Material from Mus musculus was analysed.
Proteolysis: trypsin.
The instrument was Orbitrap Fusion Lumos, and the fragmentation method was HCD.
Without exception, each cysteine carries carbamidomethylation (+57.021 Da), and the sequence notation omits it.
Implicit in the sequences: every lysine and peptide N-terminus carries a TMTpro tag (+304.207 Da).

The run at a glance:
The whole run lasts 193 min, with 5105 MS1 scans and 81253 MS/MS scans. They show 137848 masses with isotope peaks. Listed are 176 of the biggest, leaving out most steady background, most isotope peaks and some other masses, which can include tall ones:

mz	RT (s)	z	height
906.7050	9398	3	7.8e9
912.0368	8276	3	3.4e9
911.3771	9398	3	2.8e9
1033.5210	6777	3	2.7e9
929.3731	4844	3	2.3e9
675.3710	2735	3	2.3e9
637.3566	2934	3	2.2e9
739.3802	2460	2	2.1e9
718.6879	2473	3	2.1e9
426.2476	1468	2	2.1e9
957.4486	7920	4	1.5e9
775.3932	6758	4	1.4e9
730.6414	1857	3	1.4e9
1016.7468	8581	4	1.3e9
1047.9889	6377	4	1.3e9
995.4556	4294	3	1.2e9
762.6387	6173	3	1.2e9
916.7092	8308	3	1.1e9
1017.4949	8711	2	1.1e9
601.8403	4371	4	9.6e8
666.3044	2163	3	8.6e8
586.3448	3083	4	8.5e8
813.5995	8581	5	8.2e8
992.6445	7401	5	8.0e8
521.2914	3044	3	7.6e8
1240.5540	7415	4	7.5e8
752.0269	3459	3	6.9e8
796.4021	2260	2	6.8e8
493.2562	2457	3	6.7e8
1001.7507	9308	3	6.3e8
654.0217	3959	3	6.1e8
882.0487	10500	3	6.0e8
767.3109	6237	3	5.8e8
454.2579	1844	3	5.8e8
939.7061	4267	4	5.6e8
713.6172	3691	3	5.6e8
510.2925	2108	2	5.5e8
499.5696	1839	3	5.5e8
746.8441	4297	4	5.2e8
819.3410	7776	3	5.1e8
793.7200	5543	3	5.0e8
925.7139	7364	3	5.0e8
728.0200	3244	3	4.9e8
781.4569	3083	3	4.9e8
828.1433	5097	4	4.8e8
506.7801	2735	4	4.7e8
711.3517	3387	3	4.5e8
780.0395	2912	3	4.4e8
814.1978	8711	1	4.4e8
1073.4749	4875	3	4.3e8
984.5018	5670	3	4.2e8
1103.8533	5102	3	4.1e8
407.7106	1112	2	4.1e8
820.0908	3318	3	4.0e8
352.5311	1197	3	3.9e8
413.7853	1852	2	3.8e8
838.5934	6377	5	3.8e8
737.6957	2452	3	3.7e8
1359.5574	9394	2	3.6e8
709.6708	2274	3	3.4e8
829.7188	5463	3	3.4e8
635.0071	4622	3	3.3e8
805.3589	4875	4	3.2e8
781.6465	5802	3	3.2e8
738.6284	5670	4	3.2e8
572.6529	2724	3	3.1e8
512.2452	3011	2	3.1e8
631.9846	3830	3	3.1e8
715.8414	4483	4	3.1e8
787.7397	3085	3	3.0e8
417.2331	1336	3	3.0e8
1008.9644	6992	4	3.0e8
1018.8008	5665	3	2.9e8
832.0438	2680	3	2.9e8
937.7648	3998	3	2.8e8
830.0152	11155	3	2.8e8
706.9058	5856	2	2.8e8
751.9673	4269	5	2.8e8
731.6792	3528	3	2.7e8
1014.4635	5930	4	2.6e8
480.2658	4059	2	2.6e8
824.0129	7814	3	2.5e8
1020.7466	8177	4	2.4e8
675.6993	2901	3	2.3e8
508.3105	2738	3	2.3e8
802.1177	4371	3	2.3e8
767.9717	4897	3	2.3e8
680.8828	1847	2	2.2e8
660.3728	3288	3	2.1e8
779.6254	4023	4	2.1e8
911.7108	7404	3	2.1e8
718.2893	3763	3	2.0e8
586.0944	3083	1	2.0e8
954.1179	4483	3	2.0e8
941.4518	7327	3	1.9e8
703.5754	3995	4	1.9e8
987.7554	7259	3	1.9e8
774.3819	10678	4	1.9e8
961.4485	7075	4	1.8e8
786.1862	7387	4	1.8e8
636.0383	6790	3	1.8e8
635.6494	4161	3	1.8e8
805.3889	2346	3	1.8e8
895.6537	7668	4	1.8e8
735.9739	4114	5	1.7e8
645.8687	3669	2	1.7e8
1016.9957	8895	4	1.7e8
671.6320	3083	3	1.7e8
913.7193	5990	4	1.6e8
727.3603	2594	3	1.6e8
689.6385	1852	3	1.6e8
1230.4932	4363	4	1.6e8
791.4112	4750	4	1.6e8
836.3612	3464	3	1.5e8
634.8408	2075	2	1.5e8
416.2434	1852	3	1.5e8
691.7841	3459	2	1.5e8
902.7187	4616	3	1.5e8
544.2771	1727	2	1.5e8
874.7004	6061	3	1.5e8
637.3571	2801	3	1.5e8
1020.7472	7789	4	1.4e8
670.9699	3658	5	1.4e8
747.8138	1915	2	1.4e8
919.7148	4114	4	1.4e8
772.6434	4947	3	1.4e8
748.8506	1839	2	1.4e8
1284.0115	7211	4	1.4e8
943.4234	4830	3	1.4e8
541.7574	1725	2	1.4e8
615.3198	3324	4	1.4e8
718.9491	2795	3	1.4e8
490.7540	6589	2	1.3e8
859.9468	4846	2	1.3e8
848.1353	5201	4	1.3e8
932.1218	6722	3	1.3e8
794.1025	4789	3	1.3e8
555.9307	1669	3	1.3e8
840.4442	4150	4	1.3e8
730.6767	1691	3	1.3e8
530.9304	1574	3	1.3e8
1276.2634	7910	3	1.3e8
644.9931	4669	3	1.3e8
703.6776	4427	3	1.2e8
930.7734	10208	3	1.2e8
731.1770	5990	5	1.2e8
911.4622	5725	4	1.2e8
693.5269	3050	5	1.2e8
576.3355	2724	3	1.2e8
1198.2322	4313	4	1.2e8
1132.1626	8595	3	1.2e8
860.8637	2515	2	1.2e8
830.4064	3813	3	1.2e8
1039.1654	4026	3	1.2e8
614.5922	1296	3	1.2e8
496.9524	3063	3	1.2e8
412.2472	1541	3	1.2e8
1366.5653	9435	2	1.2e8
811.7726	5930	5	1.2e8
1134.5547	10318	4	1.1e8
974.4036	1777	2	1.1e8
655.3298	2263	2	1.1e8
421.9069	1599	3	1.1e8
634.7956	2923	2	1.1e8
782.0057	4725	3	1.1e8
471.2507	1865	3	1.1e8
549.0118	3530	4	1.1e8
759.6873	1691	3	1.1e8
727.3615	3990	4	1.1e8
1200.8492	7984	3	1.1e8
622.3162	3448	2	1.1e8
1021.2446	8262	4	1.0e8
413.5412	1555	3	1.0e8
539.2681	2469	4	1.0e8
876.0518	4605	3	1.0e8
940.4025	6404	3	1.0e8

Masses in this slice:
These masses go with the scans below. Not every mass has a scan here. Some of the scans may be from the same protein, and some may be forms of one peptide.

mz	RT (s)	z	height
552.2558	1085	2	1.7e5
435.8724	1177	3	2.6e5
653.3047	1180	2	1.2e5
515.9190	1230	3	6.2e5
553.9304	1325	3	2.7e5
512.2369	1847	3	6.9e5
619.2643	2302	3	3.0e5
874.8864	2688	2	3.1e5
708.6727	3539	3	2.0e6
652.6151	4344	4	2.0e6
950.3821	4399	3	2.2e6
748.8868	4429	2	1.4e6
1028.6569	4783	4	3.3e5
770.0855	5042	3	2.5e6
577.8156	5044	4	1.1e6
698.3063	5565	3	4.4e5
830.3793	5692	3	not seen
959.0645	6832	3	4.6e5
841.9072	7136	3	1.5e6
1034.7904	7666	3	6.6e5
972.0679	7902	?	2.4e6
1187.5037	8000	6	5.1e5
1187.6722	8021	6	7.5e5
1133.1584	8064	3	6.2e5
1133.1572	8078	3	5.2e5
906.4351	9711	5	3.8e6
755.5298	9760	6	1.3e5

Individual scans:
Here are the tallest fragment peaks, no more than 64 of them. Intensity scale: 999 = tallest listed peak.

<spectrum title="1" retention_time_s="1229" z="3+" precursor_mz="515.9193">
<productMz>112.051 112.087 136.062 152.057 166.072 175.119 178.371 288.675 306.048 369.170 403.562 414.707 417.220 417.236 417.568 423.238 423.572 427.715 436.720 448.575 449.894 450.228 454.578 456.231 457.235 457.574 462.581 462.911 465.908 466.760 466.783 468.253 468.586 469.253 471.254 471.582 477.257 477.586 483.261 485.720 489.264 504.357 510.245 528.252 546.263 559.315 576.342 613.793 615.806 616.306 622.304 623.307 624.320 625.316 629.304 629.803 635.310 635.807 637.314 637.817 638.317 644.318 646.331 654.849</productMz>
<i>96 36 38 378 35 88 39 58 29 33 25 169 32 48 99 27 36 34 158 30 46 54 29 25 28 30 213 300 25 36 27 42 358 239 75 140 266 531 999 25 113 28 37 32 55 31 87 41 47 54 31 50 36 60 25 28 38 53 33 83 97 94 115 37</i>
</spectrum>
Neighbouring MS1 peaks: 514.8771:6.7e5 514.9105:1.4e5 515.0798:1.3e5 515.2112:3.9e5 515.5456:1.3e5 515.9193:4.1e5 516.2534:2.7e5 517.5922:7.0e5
Identified fragments: 175.119 y(1) +R, 417.220 y(3) +NQ, 546.263 y(4) +E, 576.342 b(2) +RD, 288.675 b(2) 2+, 528.252 y(4)-H2O, 436.720 y(7)-H3PO4 2+, 559.315 b(2)-NH3, 483.261 precursor-H3PO4 3+, 510.245 precursor-NH3 3+, 112.087 imm R-NH3
ID: RDTS[Phospho]RENQR
P(correct): 55%
Other candidates: RDT[Phospho]SRENQR [40%]
Too few site-determining ions to place the modification firmly.
Protein: MKIAA3013 protein (Scaf11, Q6ZPE9)

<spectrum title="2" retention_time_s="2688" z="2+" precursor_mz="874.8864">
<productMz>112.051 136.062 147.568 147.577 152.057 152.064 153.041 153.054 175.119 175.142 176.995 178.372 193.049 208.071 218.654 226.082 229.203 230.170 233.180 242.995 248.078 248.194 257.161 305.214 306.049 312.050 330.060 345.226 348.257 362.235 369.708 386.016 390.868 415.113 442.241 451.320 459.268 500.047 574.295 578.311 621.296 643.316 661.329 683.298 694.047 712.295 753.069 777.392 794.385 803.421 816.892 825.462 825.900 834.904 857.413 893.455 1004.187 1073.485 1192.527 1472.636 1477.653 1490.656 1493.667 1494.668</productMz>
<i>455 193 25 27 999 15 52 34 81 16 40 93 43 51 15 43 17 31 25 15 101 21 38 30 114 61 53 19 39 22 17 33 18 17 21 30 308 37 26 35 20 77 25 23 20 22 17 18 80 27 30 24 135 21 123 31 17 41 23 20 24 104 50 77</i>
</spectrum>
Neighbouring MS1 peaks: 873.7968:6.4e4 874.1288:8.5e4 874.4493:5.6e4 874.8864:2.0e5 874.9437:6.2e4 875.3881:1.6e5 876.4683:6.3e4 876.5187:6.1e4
Identified fragments: 175.119 y(1) +R, 345.226 y(3) +AV, 459.268 y(5) +GG, 574.295 y(6) +D, 362.235 b(1) +G, 578.311 b(3) +SE, 794.385 b(5) +TD, 893.455 b(6) +V, 257.161 y(2)-NH3, 442.241 y(5)-NH3, 643.316 y(7)-H3PO4, 857.413 y(9)-H3PO4, 1073.485 y(11)-H3PO4, 1192.527 b(9)-H3PO4, 825.900 precursor-H3PO4 2+, 305.214 whole tag
ID: GSETDVDS[Phospho]DGGAVR
P(correct): 99%
Protein: Bromodomain and WD repeat-containing protein 1 (Brwd1, Q921C3)

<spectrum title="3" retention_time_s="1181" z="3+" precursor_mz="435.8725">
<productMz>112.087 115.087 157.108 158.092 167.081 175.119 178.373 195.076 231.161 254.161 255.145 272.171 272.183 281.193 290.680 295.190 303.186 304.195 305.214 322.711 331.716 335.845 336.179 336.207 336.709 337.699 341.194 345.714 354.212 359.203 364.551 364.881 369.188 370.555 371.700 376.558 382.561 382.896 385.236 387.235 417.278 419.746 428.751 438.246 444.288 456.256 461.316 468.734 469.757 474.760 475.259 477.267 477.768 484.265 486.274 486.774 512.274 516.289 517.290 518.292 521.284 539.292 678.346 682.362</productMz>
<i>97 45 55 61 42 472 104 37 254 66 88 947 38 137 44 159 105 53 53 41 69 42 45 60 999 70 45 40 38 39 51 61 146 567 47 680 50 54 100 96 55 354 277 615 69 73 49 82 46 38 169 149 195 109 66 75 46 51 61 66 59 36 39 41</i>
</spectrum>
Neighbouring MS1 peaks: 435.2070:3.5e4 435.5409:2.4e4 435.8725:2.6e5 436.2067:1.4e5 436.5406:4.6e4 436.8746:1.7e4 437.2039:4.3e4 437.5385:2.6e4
Identified fragments: 175.119 y(1) +R, 272.171 y(2) +P, 461.316 b(1) +R, 231.161 b(1) 2+, 295.190 b(2) 2+ +Q, 157.108 y(1)-H2O, 158.092 y(1)-NH3, 254.161 y(2)-H2O, 255.145 y(2)-NH3, 341.194 y(3)-H3PO4, 438.246 y(4)-H3PO4, 336.709 b(3)-H3PO4 2+, 385.236 b(4)-H3PO4 2+, 468.734 b(5)-H3PO4 2+, 112.087 imm R-NH3, 305.214 whole tag
ID: RQT[Phospho]PS[Phospho]PR
P(correct): 90%
Protein: Genetic suppressor element 1 (Gse1, Q3U3C9)

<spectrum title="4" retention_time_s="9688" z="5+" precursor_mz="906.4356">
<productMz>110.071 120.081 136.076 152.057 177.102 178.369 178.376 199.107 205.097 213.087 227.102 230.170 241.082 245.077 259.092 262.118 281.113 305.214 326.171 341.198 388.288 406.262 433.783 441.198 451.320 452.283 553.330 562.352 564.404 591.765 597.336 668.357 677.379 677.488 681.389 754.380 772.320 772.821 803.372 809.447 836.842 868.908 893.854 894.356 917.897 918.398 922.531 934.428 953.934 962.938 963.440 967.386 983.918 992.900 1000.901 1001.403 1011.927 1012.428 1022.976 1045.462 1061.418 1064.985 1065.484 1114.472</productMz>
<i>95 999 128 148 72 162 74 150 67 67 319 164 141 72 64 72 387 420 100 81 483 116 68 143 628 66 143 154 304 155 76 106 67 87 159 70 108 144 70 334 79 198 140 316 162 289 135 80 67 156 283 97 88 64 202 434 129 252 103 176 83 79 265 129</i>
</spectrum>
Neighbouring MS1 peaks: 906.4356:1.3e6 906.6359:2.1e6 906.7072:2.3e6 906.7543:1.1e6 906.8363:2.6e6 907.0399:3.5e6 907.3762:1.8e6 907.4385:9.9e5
Identified fragments: 451.320 y(1) +K, 564.404 y(2) +I, 677.488 y(3) +L, 406.262 b(1) +T, 553.330 b(2) +F, 681.389 b(3) +Q, 809.447 b(4) +Q, 922.531 b(5) +I, 120.081 imm F, 136.076 imm Y, 305.214 whole tag
ID: TFQQIQEEEDDDYPGSYS[Phospho]PQDPSAGPLLTEELIK
P(correct): 25%
Other candidates: TFQQIQEEEDDDY[Phospho]PGSYSPQDPSAGPLLTEELIK [10%]; TFQQIQEEEDDDYPGSY[Phospho]SPQDPSAGPLLTEELIK [10%]; TFQQIQEEEDDDYPGSYSPQDPSAGPLLT[Phospho]EELIK [10%]
Too few site-determining ions to place the modification firmly.
Protein: Regulation of nuclear pre-mRNA domain-containing protein 1B (Rprd1b, Q9CSU0), if the peptide is right

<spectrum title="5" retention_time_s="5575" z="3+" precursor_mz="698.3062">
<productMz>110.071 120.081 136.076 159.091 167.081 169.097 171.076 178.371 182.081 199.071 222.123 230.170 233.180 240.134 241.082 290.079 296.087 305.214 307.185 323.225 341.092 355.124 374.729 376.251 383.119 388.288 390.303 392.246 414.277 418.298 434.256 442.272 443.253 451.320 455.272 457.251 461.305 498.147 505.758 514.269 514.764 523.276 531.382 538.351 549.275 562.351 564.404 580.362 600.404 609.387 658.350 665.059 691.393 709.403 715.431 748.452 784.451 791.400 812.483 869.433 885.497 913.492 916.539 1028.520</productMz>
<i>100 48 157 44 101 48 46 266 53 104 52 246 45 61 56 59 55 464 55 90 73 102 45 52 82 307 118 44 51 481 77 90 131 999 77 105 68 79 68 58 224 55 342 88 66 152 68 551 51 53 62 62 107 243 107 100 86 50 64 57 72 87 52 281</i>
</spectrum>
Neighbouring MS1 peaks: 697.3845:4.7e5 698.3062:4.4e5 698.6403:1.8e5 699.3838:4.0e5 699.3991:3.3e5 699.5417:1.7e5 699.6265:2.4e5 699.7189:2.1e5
Identified fragments: 451.320 y(1) +K, 580.362 y(2) +E, 709.403 y(3) +E, 869.433 y(4) +C, 418.298 b(1) +I, 531.382 b(2) +L, 562.351 y(2)-H2O, 691.393 y(3)-H2O, 600.404 b(3)-H3PO4, 715.431 b(4)-H3PO4, 390.303 a(1), 305.214 whole tag
ID: ILS[Phospho]DS[Phospho]EDCEEK
P(correct): 99%
Protein: Bromodomain and WD repeat-containing protein 1 (Brwd1, Q921C3)

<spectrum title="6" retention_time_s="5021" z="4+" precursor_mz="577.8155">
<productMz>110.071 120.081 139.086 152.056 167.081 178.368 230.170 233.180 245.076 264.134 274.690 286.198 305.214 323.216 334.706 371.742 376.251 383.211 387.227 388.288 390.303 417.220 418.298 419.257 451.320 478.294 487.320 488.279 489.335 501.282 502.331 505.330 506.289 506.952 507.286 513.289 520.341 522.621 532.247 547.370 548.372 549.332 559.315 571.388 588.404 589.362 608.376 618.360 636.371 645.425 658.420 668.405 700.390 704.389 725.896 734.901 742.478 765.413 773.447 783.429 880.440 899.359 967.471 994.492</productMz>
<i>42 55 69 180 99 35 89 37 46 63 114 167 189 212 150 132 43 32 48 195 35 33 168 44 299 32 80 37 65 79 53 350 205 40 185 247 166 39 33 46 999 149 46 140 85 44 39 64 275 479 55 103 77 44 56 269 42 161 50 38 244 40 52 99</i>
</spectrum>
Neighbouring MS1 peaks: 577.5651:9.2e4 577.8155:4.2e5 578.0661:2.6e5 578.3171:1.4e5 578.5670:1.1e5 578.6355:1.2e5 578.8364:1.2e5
Identified fragments: 451.320 y(1) +K, 548.372 y(2) +P, 274.690 y(2) 2+, 645.425 y(3) +P, 323.216 y(3) 2+, 742.478 y(4) +P, 371.742 y(4) 2+, 418.298 b(1) +L, 505.330 b(2) +S, 636.371 b(3) +M, 765.413 b(4) +E, 880.440 b(5) +D, 967.471 b(6) +S, 700.390 b(7) 2+ +K, 487.320 b(2)-H2O, 618.360 b(3)-H2O, 734.901 b(8)-H3PO4 2+, 783.429 b(9)-H3PO4 2+, 390.303 a(1), 608.376 a(3), 245.076 int. ED, 502.331 int. SK-H2O, 520.341 int. SK, 305.214 whole tag
ID: LSMEDSKS[Phospho]PPPK
P(correct): 99%
Protein: Regulation of nuclear pre-mRNA domain-containing protein 1B (Rprd1b, Q9CSU0)

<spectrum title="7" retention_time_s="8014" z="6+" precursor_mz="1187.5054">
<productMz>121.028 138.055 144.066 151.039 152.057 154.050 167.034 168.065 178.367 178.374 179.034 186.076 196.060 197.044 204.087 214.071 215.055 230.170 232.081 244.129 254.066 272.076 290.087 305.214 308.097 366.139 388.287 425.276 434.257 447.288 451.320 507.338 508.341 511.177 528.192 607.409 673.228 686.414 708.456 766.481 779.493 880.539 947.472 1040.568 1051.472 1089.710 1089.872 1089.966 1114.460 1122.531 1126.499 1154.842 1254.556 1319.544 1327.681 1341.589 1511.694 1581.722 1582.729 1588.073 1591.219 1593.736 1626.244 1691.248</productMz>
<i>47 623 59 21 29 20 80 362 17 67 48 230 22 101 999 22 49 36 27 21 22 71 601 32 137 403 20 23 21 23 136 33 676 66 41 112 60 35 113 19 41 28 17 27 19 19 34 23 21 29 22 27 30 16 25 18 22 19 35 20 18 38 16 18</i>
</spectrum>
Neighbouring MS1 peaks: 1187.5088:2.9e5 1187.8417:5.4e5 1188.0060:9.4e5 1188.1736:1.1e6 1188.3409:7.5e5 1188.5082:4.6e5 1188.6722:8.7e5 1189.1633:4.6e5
Identified fragments: nothing assigned
ID: none found

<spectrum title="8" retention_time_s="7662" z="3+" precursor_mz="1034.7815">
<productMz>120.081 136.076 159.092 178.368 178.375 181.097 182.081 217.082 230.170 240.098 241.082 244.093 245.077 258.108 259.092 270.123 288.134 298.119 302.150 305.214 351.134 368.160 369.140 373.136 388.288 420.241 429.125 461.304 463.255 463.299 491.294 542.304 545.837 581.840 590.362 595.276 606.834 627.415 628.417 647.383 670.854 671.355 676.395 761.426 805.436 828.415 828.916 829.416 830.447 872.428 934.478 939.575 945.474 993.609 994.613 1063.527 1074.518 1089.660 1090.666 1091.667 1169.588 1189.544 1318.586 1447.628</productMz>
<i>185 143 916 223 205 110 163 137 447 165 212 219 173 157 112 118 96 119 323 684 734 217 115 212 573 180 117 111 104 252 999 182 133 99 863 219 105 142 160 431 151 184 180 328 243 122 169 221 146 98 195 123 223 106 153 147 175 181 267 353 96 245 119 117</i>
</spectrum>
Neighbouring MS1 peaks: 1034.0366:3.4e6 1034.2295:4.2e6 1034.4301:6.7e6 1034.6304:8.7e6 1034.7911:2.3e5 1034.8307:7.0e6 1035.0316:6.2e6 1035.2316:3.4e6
Identified fragments: nothing assigned
ID: no confident match

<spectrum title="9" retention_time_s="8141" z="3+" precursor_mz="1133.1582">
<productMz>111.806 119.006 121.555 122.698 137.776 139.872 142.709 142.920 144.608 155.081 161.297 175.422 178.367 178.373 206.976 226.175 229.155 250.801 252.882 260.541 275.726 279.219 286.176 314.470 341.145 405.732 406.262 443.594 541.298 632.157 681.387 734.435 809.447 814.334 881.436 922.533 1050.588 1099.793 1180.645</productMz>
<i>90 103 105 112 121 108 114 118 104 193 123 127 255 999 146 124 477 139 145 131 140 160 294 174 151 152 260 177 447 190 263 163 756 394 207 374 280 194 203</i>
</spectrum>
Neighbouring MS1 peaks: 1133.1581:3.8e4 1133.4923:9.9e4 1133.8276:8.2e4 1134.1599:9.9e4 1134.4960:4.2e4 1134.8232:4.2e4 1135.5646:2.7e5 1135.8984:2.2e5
Identified fragments: 229.155 y(2) +PL, 286.176 y(3) +G, 541.298 y(6) +PSA, 881.436 y(9) +PQD, 406.262 b(1) +T, 681.387 b(3) +FQ, 809.447 b(4) +Q, 922.533 b(5) +I, 1050.588 b(6) +Q, 341.145 int. PQD
ID: TFQQIQEEEDDDYPGSYS[Phospho]PQDPSAGPL
P(correct): 70%
Other candidates: TFQQIQEEEDDDYPGS[Phospho]YSPQDPSAGPL [15%]
Too few site-determining ions to place the modification firmly.
Protein: Regulation of nuclear pre-mRNA domain-containing protein 1B (Rprd1b, Q9CSU0)

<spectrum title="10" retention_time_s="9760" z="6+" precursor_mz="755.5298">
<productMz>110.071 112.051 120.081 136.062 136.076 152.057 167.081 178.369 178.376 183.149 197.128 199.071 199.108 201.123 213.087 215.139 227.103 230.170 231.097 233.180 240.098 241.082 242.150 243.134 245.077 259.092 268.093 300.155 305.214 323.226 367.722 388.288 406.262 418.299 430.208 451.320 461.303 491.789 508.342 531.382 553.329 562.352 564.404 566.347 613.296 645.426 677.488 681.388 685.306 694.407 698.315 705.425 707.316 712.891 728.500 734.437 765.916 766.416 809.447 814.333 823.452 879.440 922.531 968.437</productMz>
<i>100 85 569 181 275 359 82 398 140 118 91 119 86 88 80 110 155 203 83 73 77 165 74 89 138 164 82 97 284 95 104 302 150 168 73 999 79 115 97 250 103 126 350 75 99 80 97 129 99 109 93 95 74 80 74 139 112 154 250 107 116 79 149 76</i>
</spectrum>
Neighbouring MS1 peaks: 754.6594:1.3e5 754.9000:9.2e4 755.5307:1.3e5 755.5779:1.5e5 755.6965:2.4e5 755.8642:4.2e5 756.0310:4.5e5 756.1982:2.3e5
Identified fragments: 451.320 y(1) +K, 564.404 y(2) +I, 677.488 y(3) +L, 406.262 b(1) +T, 553.329 b(2) +F, 681.388 b(3) +Q, 809.447 b(4) +Q, 922.531 b(5) +I, 566.347 y(7)-H2O 2+, 120.081 imm F, 136.076 imm Y, 305.214 whole tag
ID: TFQQIQEEEDDDYPGSYS[Phospho]PQDPSAGPLLTEELIK
P(correct): 20%
Other candidates: TFQQIQEEEDDDYPGSYSPQDPSAGPLLT[Phospho]EELIK [15%]; TFQQIQEEEDDDY[Phospho]PGSYSPQDPSAGPLLTEELIK [5%]; TFQQIQEEEDDDYPGSY[Phospho]SPQDPSAGPLLTEELIK [5%]
Too few site-determining ions to place the modification firmly.
Protein: Regulation of nuclear pre-mRNA domain-containing protein 1B (Rprd1b, Q9CSU0), if the peptide is right

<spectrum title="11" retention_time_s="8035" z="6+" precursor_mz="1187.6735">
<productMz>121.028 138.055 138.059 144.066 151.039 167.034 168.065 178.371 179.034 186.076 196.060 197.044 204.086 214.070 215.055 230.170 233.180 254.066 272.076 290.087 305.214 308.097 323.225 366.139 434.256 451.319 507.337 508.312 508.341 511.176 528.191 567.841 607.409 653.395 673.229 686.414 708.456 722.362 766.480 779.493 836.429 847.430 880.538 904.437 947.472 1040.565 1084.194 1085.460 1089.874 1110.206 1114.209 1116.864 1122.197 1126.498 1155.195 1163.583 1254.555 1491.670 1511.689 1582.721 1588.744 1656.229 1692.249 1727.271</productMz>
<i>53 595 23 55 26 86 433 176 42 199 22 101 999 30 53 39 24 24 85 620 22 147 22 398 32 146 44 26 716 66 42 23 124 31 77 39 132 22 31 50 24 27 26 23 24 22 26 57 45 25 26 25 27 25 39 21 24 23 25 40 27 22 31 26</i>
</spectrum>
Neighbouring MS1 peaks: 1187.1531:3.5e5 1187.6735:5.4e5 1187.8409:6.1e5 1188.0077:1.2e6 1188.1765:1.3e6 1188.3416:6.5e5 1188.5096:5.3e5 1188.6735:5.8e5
Identified fragments: nothing assigned
ID: no confident match

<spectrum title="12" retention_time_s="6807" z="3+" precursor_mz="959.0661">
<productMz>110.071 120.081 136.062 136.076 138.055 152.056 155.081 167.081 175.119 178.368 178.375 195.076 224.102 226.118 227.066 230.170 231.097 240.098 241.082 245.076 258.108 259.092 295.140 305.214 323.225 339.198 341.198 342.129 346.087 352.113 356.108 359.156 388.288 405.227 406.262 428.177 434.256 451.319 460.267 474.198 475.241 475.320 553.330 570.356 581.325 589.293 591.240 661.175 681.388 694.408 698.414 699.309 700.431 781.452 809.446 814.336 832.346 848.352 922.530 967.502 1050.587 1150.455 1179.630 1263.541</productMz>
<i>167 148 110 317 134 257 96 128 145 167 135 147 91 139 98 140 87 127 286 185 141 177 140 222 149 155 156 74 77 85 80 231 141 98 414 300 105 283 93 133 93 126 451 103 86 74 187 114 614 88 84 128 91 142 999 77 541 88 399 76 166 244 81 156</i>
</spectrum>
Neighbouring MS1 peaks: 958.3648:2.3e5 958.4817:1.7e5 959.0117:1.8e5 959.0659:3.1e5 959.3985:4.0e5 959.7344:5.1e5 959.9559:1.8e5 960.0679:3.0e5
Identified fragments: 359.156 y(3) +PQD, 406.262 b(1) +T, 553.330 b(2) +F, 681.388 b(3) +Q, 809.446 b(4) +Q, 922.530 b(5) +I, 1050.587 b(6) +Q, 1179.630 b(7) +E, 245.076 y(2)-NH3, 342.129 y(3)-NH3, 428.177 y(4)-H3PO4, 591.240 y(5)-H3PO4, 832.346 y(8)-H3PO4, 781.452 a(4), 155.081 int. PG, 226.118 int. PQ, 231.097 int. EE-CO, 240.098 int. QE-H2O, 241.082 int. EE-H2O, 258.108 int. QE, 259.092 int. EE, 346.087 int. DDD, 120.081 imm F, 136.076 imm Y, 305.214 whole tag
ID: TFQQIQEEEDDDYPGSYS[Phospho]PQD
P(correct): 98%
Protein: Regulation of nuclear pre-mRNA domain-containing protein 1B (Rprd1b, Q9CSU0)

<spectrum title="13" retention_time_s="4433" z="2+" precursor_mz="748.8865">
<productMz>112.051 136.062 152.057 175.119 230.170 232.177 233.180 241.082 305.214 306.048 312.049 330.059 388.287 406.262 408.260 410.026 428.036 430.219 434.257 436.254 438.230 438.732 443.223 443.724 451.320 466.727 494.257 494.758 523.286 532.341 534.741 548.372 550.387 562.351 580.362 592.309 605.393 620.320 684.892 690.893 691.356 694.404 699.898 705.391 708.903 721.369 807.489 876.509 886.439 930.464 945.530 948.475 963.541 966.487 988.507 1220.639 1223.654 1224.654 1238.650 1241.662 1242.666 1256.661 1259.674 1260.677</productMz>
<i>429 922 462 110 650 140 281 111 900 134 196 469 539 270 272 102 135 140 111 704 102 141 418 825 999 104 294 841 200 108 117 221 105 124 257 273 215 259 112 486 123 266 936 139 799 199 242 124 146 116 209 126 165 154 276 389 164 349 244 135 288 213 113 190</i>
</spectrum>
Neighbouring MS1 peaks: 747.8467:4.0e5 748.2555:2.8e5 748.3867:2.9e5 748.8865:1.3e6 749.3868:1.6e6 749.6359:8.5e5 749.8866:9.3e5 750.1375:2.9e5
Identified fragments: 451.320 y(1) +K, 580.362 y(2) +E, 694.404 y(3) +N, 807.489 y(4) +L, 436.254 b(1) +M, 523.286 b(2) +S, 562.351 y(2)-H2O, 876.509 y(5)-H3PO4, 963.541 y(6)-H3PO4, 592.309 b(3)-H3PO4, 705.391 b(4)-H3PO4, 948.475 b(6)-H3PO4, 408.260 a(1), 699.898 precursor-H3PO4 2+, 305.214 whole tag
ID: MSS[Phospho]LNEK
P(correct): 99%
Protein: Chemerin-like receptor 1 (Cmklr1, P97468)

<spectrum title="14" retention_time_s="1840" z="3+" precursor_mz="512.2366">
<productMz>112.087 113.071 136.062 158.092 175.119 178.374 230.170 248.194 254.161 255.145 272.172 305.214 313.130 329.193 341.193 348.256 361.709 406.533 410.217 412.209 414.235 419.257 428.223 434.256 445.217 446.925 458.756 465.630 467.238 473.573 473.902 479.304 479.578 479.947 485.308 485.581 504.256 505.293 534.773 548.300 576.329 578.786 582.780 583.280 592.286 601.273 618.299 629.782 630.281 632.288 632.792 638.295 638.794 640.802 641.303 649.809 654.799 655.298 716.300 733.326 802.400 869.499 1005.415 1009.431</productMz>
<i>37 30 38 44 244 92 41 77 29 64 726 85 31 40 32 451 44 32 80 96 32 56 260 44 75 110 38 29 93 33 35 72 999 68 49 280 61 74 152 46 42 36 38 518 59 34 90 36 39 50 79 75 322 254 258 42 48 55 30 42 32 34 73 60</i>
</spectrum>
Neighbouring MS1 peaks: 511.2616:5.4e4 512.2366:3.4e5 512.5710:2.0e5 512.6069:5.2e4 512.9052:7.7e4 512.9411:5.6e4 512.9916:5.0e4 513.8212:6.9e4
Identified fragments: 175.119 y(1) +R, 272.172 y(2) +P, 419.257 b(1) +N, 548.300 b(2) +E, 410.217 b(4) 2+ +RD, 467.238 b(5) 2+ +N, 158.092 y(1)-NH3, 254.161 y(2)-H2O, 255.145 y(2)-NH3, 341.193 y(3)-H3PO4, 504.256 y(4)-H3PO4, 618.299 y(5)-H3PO4, 733.326 y(6)-H3PO4, 445.217 y(7)-H3PO4 2+, 802.400 b(4)-NH3, 583.280 b(7)-H3PO4 2+, 479.578 precursor-H3PO4 3+, 112.087 imm R-NH3, 305.214 whole tag
ID: NERDNYS[Phospho]PR
P(correct): 99%
Protein: MKIAA3013 protein (Scaf11, Q6ZPE9)

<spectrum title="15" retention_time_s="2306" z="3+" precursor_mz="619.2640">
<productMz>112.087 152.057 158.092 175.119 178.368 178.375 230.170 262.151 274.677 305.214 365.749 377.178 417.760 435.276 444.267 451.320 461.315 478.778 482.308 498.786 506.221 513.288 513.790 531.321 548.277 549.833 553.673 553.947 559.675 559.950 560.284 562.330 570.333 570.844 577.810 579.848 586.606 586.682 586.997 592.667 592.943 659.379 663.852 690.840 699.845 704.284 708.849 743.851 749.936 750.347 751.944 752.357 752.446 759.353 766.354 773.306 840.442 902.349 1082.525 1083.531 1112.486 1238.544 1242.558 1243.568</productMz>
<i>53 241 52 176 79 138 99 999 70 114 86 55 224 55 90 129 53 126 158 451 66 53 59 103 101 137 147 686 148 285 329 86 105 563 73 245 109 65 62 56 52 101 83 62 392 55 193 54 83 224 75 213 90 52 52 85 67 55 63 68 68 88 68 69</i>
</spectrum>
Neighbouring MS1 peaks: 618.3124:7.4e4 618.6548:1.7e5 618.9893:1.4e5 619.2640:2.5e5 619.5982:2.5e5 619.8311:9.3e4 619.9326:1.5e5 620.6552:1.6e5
Identified fragments: 175.119 y(1) +R, 262.151 y(2) +S, 377.178 y(3) +D, 506.221 y(4) +E, 274.677 b(2) 2+ +SR, 444.267 b(5) 2+ +PIE, 158.092 y(1)-NH3, 704.284 y(6)-H3PO4, 531.321 b(2)-NH3, 478.778 b(6)-H3PO4 2+, 586.606 precursor-H3PO4 3+, 112.087 imm R-NH3, 305.214 whole tag
ID: SRPIES[Phospho]S[Phospho]EEDSR
P(correct): 99%
Protein: Bromodomain and WD repeat-containing protein 1 (Brwd1, Q921C3)

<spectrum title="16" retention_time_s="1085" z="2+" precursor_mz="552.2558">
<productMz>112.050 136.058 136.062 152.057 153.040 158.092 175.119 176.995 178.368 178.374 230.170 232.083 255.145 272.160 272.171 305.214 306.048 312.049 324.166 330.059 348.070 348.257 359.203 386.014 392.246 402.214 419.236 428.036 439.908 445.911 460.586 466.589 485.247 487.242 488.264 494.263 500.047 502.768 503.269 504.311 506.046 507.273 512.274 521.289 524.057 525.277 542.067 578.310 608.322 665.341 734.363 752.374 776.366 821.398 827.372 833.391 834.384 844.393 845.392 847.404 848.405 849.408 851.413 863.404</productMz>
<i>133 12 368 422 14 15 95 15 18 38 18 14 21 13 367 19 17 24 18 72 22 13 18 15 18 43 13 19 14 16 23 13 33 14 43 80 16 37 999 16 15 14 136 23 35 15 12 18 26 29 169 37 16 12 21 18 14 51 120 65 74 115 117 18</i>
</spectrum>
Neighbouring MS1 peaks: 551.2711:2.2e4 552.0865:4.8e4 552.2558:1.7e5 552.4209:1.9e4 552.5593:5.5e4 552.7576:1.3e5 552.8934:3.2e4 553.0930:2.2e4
Identified fragments: 175.119 y(1) +R, 272.171 y(2) +P, 392.246 b(1) +S, 521.289 b(2) +E, 608.322 b(3) +S, 665.341 b(4) +G, 158.092 y(1)-NH3, 255.145 y(2)-NH3, 485.247 y(5)-H3PO4, 734.363 b(5)-H3PO4, 503.269 precursor-H3PO4 2+, 305.214 whole tag
ID: SESGS[Phospho]PR
P(correct): 99%
Protein: MKIAA3013 protein (Scaf11, Q6ZPE9)

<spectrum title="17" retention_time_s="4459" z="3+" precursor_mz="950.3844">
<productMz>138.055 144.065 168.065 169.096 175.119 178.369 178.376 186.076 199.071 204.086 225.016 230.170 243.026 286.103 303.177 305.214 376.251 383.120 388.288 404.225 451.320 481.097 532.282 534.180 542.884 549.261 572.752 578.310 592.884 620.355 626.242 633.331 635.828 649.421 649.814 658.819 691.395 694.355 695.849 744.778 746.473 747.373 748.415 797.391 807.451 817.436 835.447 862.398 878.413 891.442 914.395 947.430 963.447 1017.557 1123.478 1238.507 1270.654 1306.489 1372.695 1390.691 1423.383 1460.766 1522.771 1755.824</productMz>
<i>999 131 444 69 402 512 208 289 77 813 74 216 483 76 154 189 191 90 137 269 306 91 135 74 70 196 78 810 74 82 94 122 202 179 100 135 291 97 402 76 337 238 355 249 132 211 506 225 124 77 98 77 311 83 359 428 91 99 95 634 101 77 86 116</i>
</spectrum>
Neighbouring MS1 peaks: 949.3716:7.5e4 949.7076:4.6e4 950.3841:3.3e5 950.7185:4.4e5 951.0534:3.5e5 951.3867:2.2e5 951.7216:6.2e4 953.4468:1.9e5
Identified fragments: 175.119 y(1) +R, 303.177 y(2) +Q, 404.225 y(3) +T, 532.282 y(4) +Q, 633.331 y(5) +T, 747.373 y(6) +N, 862.398 y(7) +D, 963.447 y(8) +T, 1123.478 y(9) +C, 1238.507 y(10) +D, 376.251 b(1) +A, 578.310 b(3) +SD, 691.395 b(4) +L, 748.415 b(5) +G, 835.447 b(6) +S, 817.436 b(6)-H2O, 1017.557 b(8)-H3PO4, 807.451 a(6), 305.214 whole tag
ID: ASDLGSVT[Phospho]DS[Phospho]DVDCTDNTQTQR
P(correct): 95%
Protein: Bromodomain and WD repeat-containing protein 1 (Brwd1, Q921C3)

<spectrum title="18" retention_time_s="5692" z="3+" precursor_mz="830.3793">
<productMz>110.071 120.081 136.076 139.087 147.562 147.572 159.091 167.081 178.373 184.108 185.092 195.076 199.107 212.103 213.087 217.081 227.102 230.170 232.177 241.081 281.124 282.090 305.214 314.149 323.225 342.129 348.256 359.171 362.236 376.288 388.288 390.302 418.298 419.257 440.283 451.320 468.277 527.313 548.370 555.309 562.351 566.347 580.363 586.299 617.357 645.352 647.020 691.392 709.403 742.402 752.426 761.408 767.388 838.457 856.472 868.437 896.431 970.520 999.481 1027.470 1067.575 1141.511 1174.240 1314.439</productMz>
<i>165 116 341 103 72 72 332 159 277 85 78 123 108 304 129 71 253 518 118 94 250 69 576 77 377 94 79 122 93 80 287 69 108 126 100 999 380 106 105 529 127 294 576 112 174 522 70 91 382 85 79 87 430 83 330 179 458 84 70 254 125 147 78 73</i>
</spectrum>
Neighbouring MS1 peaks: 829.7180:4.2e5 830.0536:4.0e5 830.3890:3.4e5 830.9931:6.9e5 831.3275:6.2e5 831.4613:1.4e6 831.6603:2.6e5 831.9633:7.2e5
Identified fragments: 451.320 y(1) +K, 580.363 y(2) +E, 709.403 y(3) +E, 856.472 y(4) +F, 970.520 y(5) +N, 1067.575 y(6) +P, 468.277 b(1) +Y, 555.309 b(2) +S, 767.388 b(4) +PD, 896.431 b(5) +E, 1027.470 b(6) +M, 1141.511 b(7) +N, 562.351 y(2)-H2O, 691.392 y(3)-H2O, 838.457 y(4)-H2O, 440.283 a(1), 527.313 a(2), 868.437 a(5), 999.481 a(6), 167.081 int. SP-H2O, 184.108 int. PN-CO, 185.092 int. SP, 212.103 int. PN, 213.087 int. PD, 342.129 int. PDE, 359.171 int. PNF, 120.081 imm F, 136.076 imm Y, 305.214 whole tag
ID: YSPDEMNNS[Phospho]PNFEEK
P(correct): 99%
Protein: Genetic suppressor element 1 (Gse1, Q3U3C9)

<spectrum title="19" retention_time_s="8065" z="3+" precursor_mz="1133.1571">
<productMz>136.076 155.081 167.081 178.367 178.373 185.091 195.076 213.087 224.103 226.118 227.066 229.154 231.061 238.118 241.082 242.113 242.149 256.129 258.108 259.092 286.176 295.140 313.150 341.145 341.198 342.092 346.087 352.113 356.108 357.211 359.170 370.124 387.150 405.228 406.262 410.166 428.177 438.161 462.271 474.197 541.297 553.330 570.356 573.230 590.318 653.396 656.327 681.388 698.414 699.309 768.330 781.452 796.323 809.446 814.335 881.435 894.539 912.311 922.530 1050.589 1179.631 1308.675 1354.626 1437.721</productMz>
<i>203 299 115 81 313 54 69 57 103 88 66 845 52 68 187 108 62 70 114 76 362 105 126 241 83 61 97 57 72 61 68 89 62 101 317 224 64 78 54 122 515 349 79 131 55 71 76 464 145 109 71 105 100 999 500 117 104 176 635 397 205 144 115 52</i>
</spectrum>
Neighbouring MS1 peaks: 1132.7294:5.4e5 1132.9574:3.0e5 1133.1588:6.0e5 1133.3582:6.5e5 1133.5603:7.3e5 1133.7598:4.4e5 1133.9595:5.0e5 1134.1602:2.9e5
Compared with scan 12, this peptide measures about 522.27 Da heavier. Recurring here: scan 12's b(1), b(2), b(3), b(4), b(5), b(6) and b(7). Shifted by that mass: that scan's y(3) to 881.435 (y(9) here).
Identified fragments: 229.154 y(2) +PL, 286.176 y(3) +G, 357.211 y(4) +A, 541.297 y(6) +PS, 656.327 y(7) +D, 881.435 y(9) +PQ, 406.262 b(1) +T, 553.330 b(2) +F, 681.388 b(3) +Q, 809.446 b(4) +Q, 922.530 b(5) +I, 1050.589 b(6) +Q, 1179.631 b(7) +E, 1308.675 b(8) +E, 1437.721 b(9) +E, 1354.626 y(14)-H3PO4, 653.396 a(3), 781.452 a(4), 894.539 a(5), 155.081 int. PG, 167.081 int. PS-H2O, 185.091 int. PS, 213.087 int. DP, 224.103 int. PGS-H2O, 226.118 int. PQ, 231.061 int. DD, 238.118 int. PSA-H2O, 241.082 int. EE-H2O, 242.113 int. PGS, 242.149 int. QI, 256.129 int. PSA, 258.108 int. QE, 259.092 int. EE, 313.150 int. PSAG, 341.145 int. PQD, 346.087 int. DDD, 387.150 int. QEE, 428.177 int. QDPS, 136.076 imm Y
ID: TFQQIQEEEDDDYPGSYS[Phospho]PQDPSAGPL
P(correct): 80%
Other candidates: TFQQIQEEEDDDYPGS[Phospho]YSPQDPSAGPL [15%]; TFQQIQEEEDDDY[Phospho]PGSYSPQDPSAGPL [5%]
Too few site-determining ions to place the modification firmly.
Protein: Regulation of nuclear pre-mRNA domain-containing protein 1B (Rprd1b, Q9CSU0)

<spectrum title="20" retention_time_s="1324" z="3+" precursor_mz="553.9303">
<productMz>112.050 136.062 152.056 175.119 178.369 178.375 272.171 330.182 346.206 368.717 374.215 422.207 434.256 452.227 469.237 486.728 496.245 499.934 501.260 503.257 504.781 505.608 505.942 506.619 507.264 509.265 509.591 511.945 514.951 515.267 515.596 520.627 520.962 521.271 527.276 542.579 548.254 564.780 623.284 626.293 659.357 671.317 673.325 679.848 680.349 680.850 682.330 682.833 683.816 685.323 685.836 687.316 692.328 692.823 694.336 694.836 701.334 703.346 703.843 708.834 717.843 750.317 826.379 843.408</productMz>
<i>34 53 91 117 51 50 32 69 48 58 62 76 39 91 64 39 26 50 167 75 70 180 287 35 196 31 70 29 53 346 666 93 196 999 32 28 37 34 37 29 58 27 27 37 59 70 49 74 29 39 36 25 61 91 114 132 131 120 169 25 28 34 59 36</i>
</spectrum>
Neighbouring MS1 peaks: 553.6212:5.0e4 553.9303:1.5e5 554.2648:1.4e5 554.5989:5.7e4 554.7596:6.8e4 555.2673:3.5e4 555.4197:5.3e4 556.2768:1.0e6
Identified fragments: 175.119 y(1) +R, 374.215 y(3) +AQ, 503.257 y(4) +E, 659.357 y(5) +R, 330.182 y(5) 2+, 434.256 b(1) +E, 843.408 y(7)-H3PO4, 422.207 y(7)-H3PO4 2+, 486.728 y(8)-H3PO4 2+, 564.780 y(9)-H3PO4 2+, 452.227 b(5)-H3PO4 2+, 521.271 precursor-H3PO4 3+, 548.254 precursor-NH3 3+
ID: ERES[Phospho]DREAQR
P(correct): 99%
Protein: MKIAA3013 protein (Scaf11, Q6ZPE9)

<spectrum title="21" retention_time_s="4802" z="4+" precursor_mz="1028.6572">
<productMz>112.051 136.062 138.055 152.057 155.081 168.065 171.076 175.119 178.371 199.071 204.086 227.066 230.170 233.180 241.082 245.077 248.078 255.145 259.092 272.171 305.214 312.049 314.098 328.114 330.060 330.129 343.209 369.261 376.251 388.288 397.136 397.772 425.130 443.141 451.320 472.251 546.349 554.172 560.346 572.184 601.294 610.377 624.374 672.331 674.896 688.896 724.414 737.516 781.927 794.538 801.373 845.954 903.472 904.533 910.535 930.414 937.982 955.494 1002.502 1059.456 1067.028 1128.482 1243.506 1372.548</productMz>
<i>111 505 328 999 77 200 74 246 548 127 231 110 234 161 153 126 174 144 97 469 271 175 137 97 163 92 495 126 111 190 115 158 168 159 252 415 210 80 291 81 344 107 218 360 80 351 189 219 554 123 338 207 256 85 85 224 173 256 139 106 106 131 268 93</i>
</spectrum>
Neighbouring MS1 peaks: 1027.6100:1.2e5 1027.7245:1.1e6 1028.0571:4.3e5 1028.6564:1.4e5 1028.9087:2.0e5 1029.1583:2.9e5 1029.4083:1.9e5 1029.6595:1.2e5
Identified fragments: 175.119 y(1) +R, 272.171 y(2) +P, 343.209 y(3) +A, 472.251 y(4) +E, 601.294 y(5) +E, 672.331 y(6) +A, 801.373 y(7) +E, 930.414 y(8) +E, 1059.456 y(9) +E, 737.516 b(1) +K, 369.261 b(1) 2+, 794.538 b(2) +G, 397.772 b(2) 2+, 560.346 b(5) 2+ +PPM, 624.374 b(6) 2+ +Q, 688.896 b(7) 2+ +E, 724.414 b(8) 2+ +A, 781.927 b(9) 2+ +D, 845.954 b(10) 2+ +Q, 903.472 b(11) 2+ +D, 255.145 y(2)-NH3, 1128.482 y(10)-H3PO4, 1243.506 y(11)-H3PO4, 1372.548 y(12)-H3PO4, 937.982 b(12)-H3PO4 2+, 1002.502 b(13)-H3PO4 2+, 1067.028 b(14)-H3PO4 2+, 155.081 int. GP, 227.066 int. ED-H2O, 241.082 int. EE-H2O, 245.077 int. ED, 259.092 int. EE, 330.129 int. EEA, 305.214 whole tag
ID: KGPPMQEADQDS[Phospho]EEDS[Phospho]EEDS[Phospho]EEEAEEAPR
P(correct): 98%
Protein: Genetic suppressor element 1 (Gse1, Q3U3C9)

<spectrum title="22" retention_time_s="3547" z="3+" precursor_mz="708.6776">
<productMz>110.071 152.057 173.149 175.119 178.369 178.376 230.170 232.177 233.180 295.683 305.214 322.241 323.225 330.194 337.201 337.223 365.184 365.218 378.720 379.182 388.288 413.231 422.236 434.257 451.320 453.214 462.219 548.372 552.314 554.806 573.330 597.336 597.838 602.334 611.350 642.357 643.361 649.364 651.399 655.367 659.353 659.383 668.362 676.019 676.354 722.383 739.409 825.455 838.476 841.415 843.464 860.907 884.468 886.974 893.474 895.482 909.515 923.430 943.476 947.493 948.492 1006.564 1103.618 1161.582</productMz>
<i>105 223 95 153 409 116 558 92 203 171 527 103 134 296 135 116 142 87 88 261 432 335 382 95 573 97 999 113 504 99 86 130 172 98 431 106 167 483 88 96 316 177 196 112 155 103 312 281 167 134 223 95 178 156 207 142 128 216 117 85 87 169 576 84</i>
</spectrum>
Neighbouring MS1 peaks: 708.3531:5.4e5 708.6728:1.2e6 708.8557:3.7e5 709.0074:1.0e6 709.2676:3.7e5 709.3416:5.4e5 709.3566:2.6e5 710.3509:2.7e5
Identified fragments: 451.320 y(1) +K, 611.350 y(2) +C, 739.409 y(3) +Q, 838.476 y(4) +V, 909.515 y(5) +A, 1006.564 y(6) +P, 1103.618 y(7) +P, 552.314 y(7) 2+, 434.257 b(1) +E, 295.683 b(2) 2+ +R, 379.182 b(3) 2+ +S[Phospho], 722.383 y(3)-NH3, 573.330 b(2)-NH3, 659.383 b(3)-H3PO4, 330.194 b(3)-H3PO4 2+, 378.720 b(4)-H3PO4 2+, 923.430 b(5)-H3PO4, 462.219 b(5)-H3PO4 2+, 676.019 precursor-H3PO4 3+, 365.218 int. PPAV, 305.214 whole tag, 676.354 precursor-H3PO4 3+ isotope
ID: ERS[Phospho]PS[Phospho]PPAVQCK
P(correct): 99%
Protein: Genetic suppressor element 1 (Gse1, Q3U3C9)

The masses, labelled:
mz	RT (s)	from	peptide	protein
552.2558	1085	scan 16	SESGS[Phospho]PR	Scaf11
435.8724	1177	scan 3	RQT[Phospho]PS[Phospho]PR	Gse1
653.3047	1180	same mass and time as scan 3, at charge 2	RQT[Phospho]PS[Phospho]PR	Gse1
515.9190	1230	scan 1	RDTS[Phospho]RENQR (site uncertain)	Scaf11
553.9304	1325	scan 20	ERES[Phospho]DREAQR	Scaf11
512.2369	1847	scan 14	NERDNYS[Phospho]PR	Scaf11
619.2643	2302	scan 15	SRPIES[Phospho]S[Phospho]EEDSR	Brwd1
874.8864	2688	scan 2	GSETDVDS[Phospho]DGGAVR	Brwd1
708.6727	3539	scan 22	ERS[Phospho]PS[Phospho]PPAVQCK	Gse1
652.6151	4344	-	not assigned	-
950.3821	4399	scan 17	ASDLGSVT[Phospho]DS[Phospho]DVDCTDNTQTQR	Brwd1
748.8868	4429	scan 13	MSS[Phospho]LNEK	Cmklr1
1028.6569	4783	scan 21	KGPPMQEADQDS[Phospho]EEDS[Phospho]EEDS[Phospho]EEEAEEAPR	Gse1
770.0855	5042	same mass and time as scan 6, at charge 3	LSMEDSKS[Phospho]PPPK	Rprd1b
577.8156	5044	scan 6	LSMEDSKS[Phospho]PPPK	Rprd1b
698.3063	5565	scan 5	ILS[Phospho]DS[Phospho]EDCEEK	Brwd1
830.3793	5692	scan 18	YSPDEMNNS[Phospho]PNFEEK	Gse1
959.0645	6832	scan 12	TFQQIQEEEDDDYPGSYS[Phospho]PQD	Rprd1b
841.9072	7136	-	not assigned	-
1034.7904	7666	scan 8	not assigned	-
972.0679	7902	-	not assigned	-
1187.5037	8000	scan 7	not assigned	-
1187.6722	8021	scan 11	not assigned	-
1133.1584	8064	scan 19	TFQQIQEEEDDDYPGSYS[Phospho]PQDPSAGPL (site uncertain)	Rprd1b
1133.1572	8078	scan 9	TFQQIQEEEDDDYPGSYS[Phospho]PQDPSAGPL (site uncertain)	Rprd1b
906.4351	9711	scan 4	TFQQIQEEEDDDYPGSYS[Phospho]PQDPSAGPLLTEELIK (only a guess)	Rprd1b, if the peptide is right
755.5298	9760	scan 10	TFQQIQEEEDDDYPGSYS[Phospho]PQDPSAGPLLTEELIK (only a guess)	Rprd1b, if the peptide is right

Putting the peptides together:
- Scans 1, 14, 16 and 20: 4 peptides of MKIAA3013 protein (Scaf11, Q6ZPE9). These scans cover residues 928-943, 963-972 and 1009-1017 of its 1461 residues.
- Scans 2, 5, 15 and 17: 4 peptides of Bromodomain and WD repeat-containing protein 1 (Brwd1, Q921C3). These scans cover residues 1746-1757, 1808-1818, 1850-1863 and 2144-2165 of its 2304 residues.
- Scans 3, 18, 21 and 22: 4 peptides of Genetic suppressor element 1 (Gse1, Q3U3C9). These scans cover residues 824-842, 849-863 and 1088-1116 of its 1213 residues.
- Scans 6, 9, 12 and 19: 3 peptides of Regulation of nuclear pre-mRNA domain-containing protein 1B (Rprd1b, Q9CSU0). These scans cover residues 127-138 and 149-175 of its 326 residues. Scans 4 and 10 may belong here too.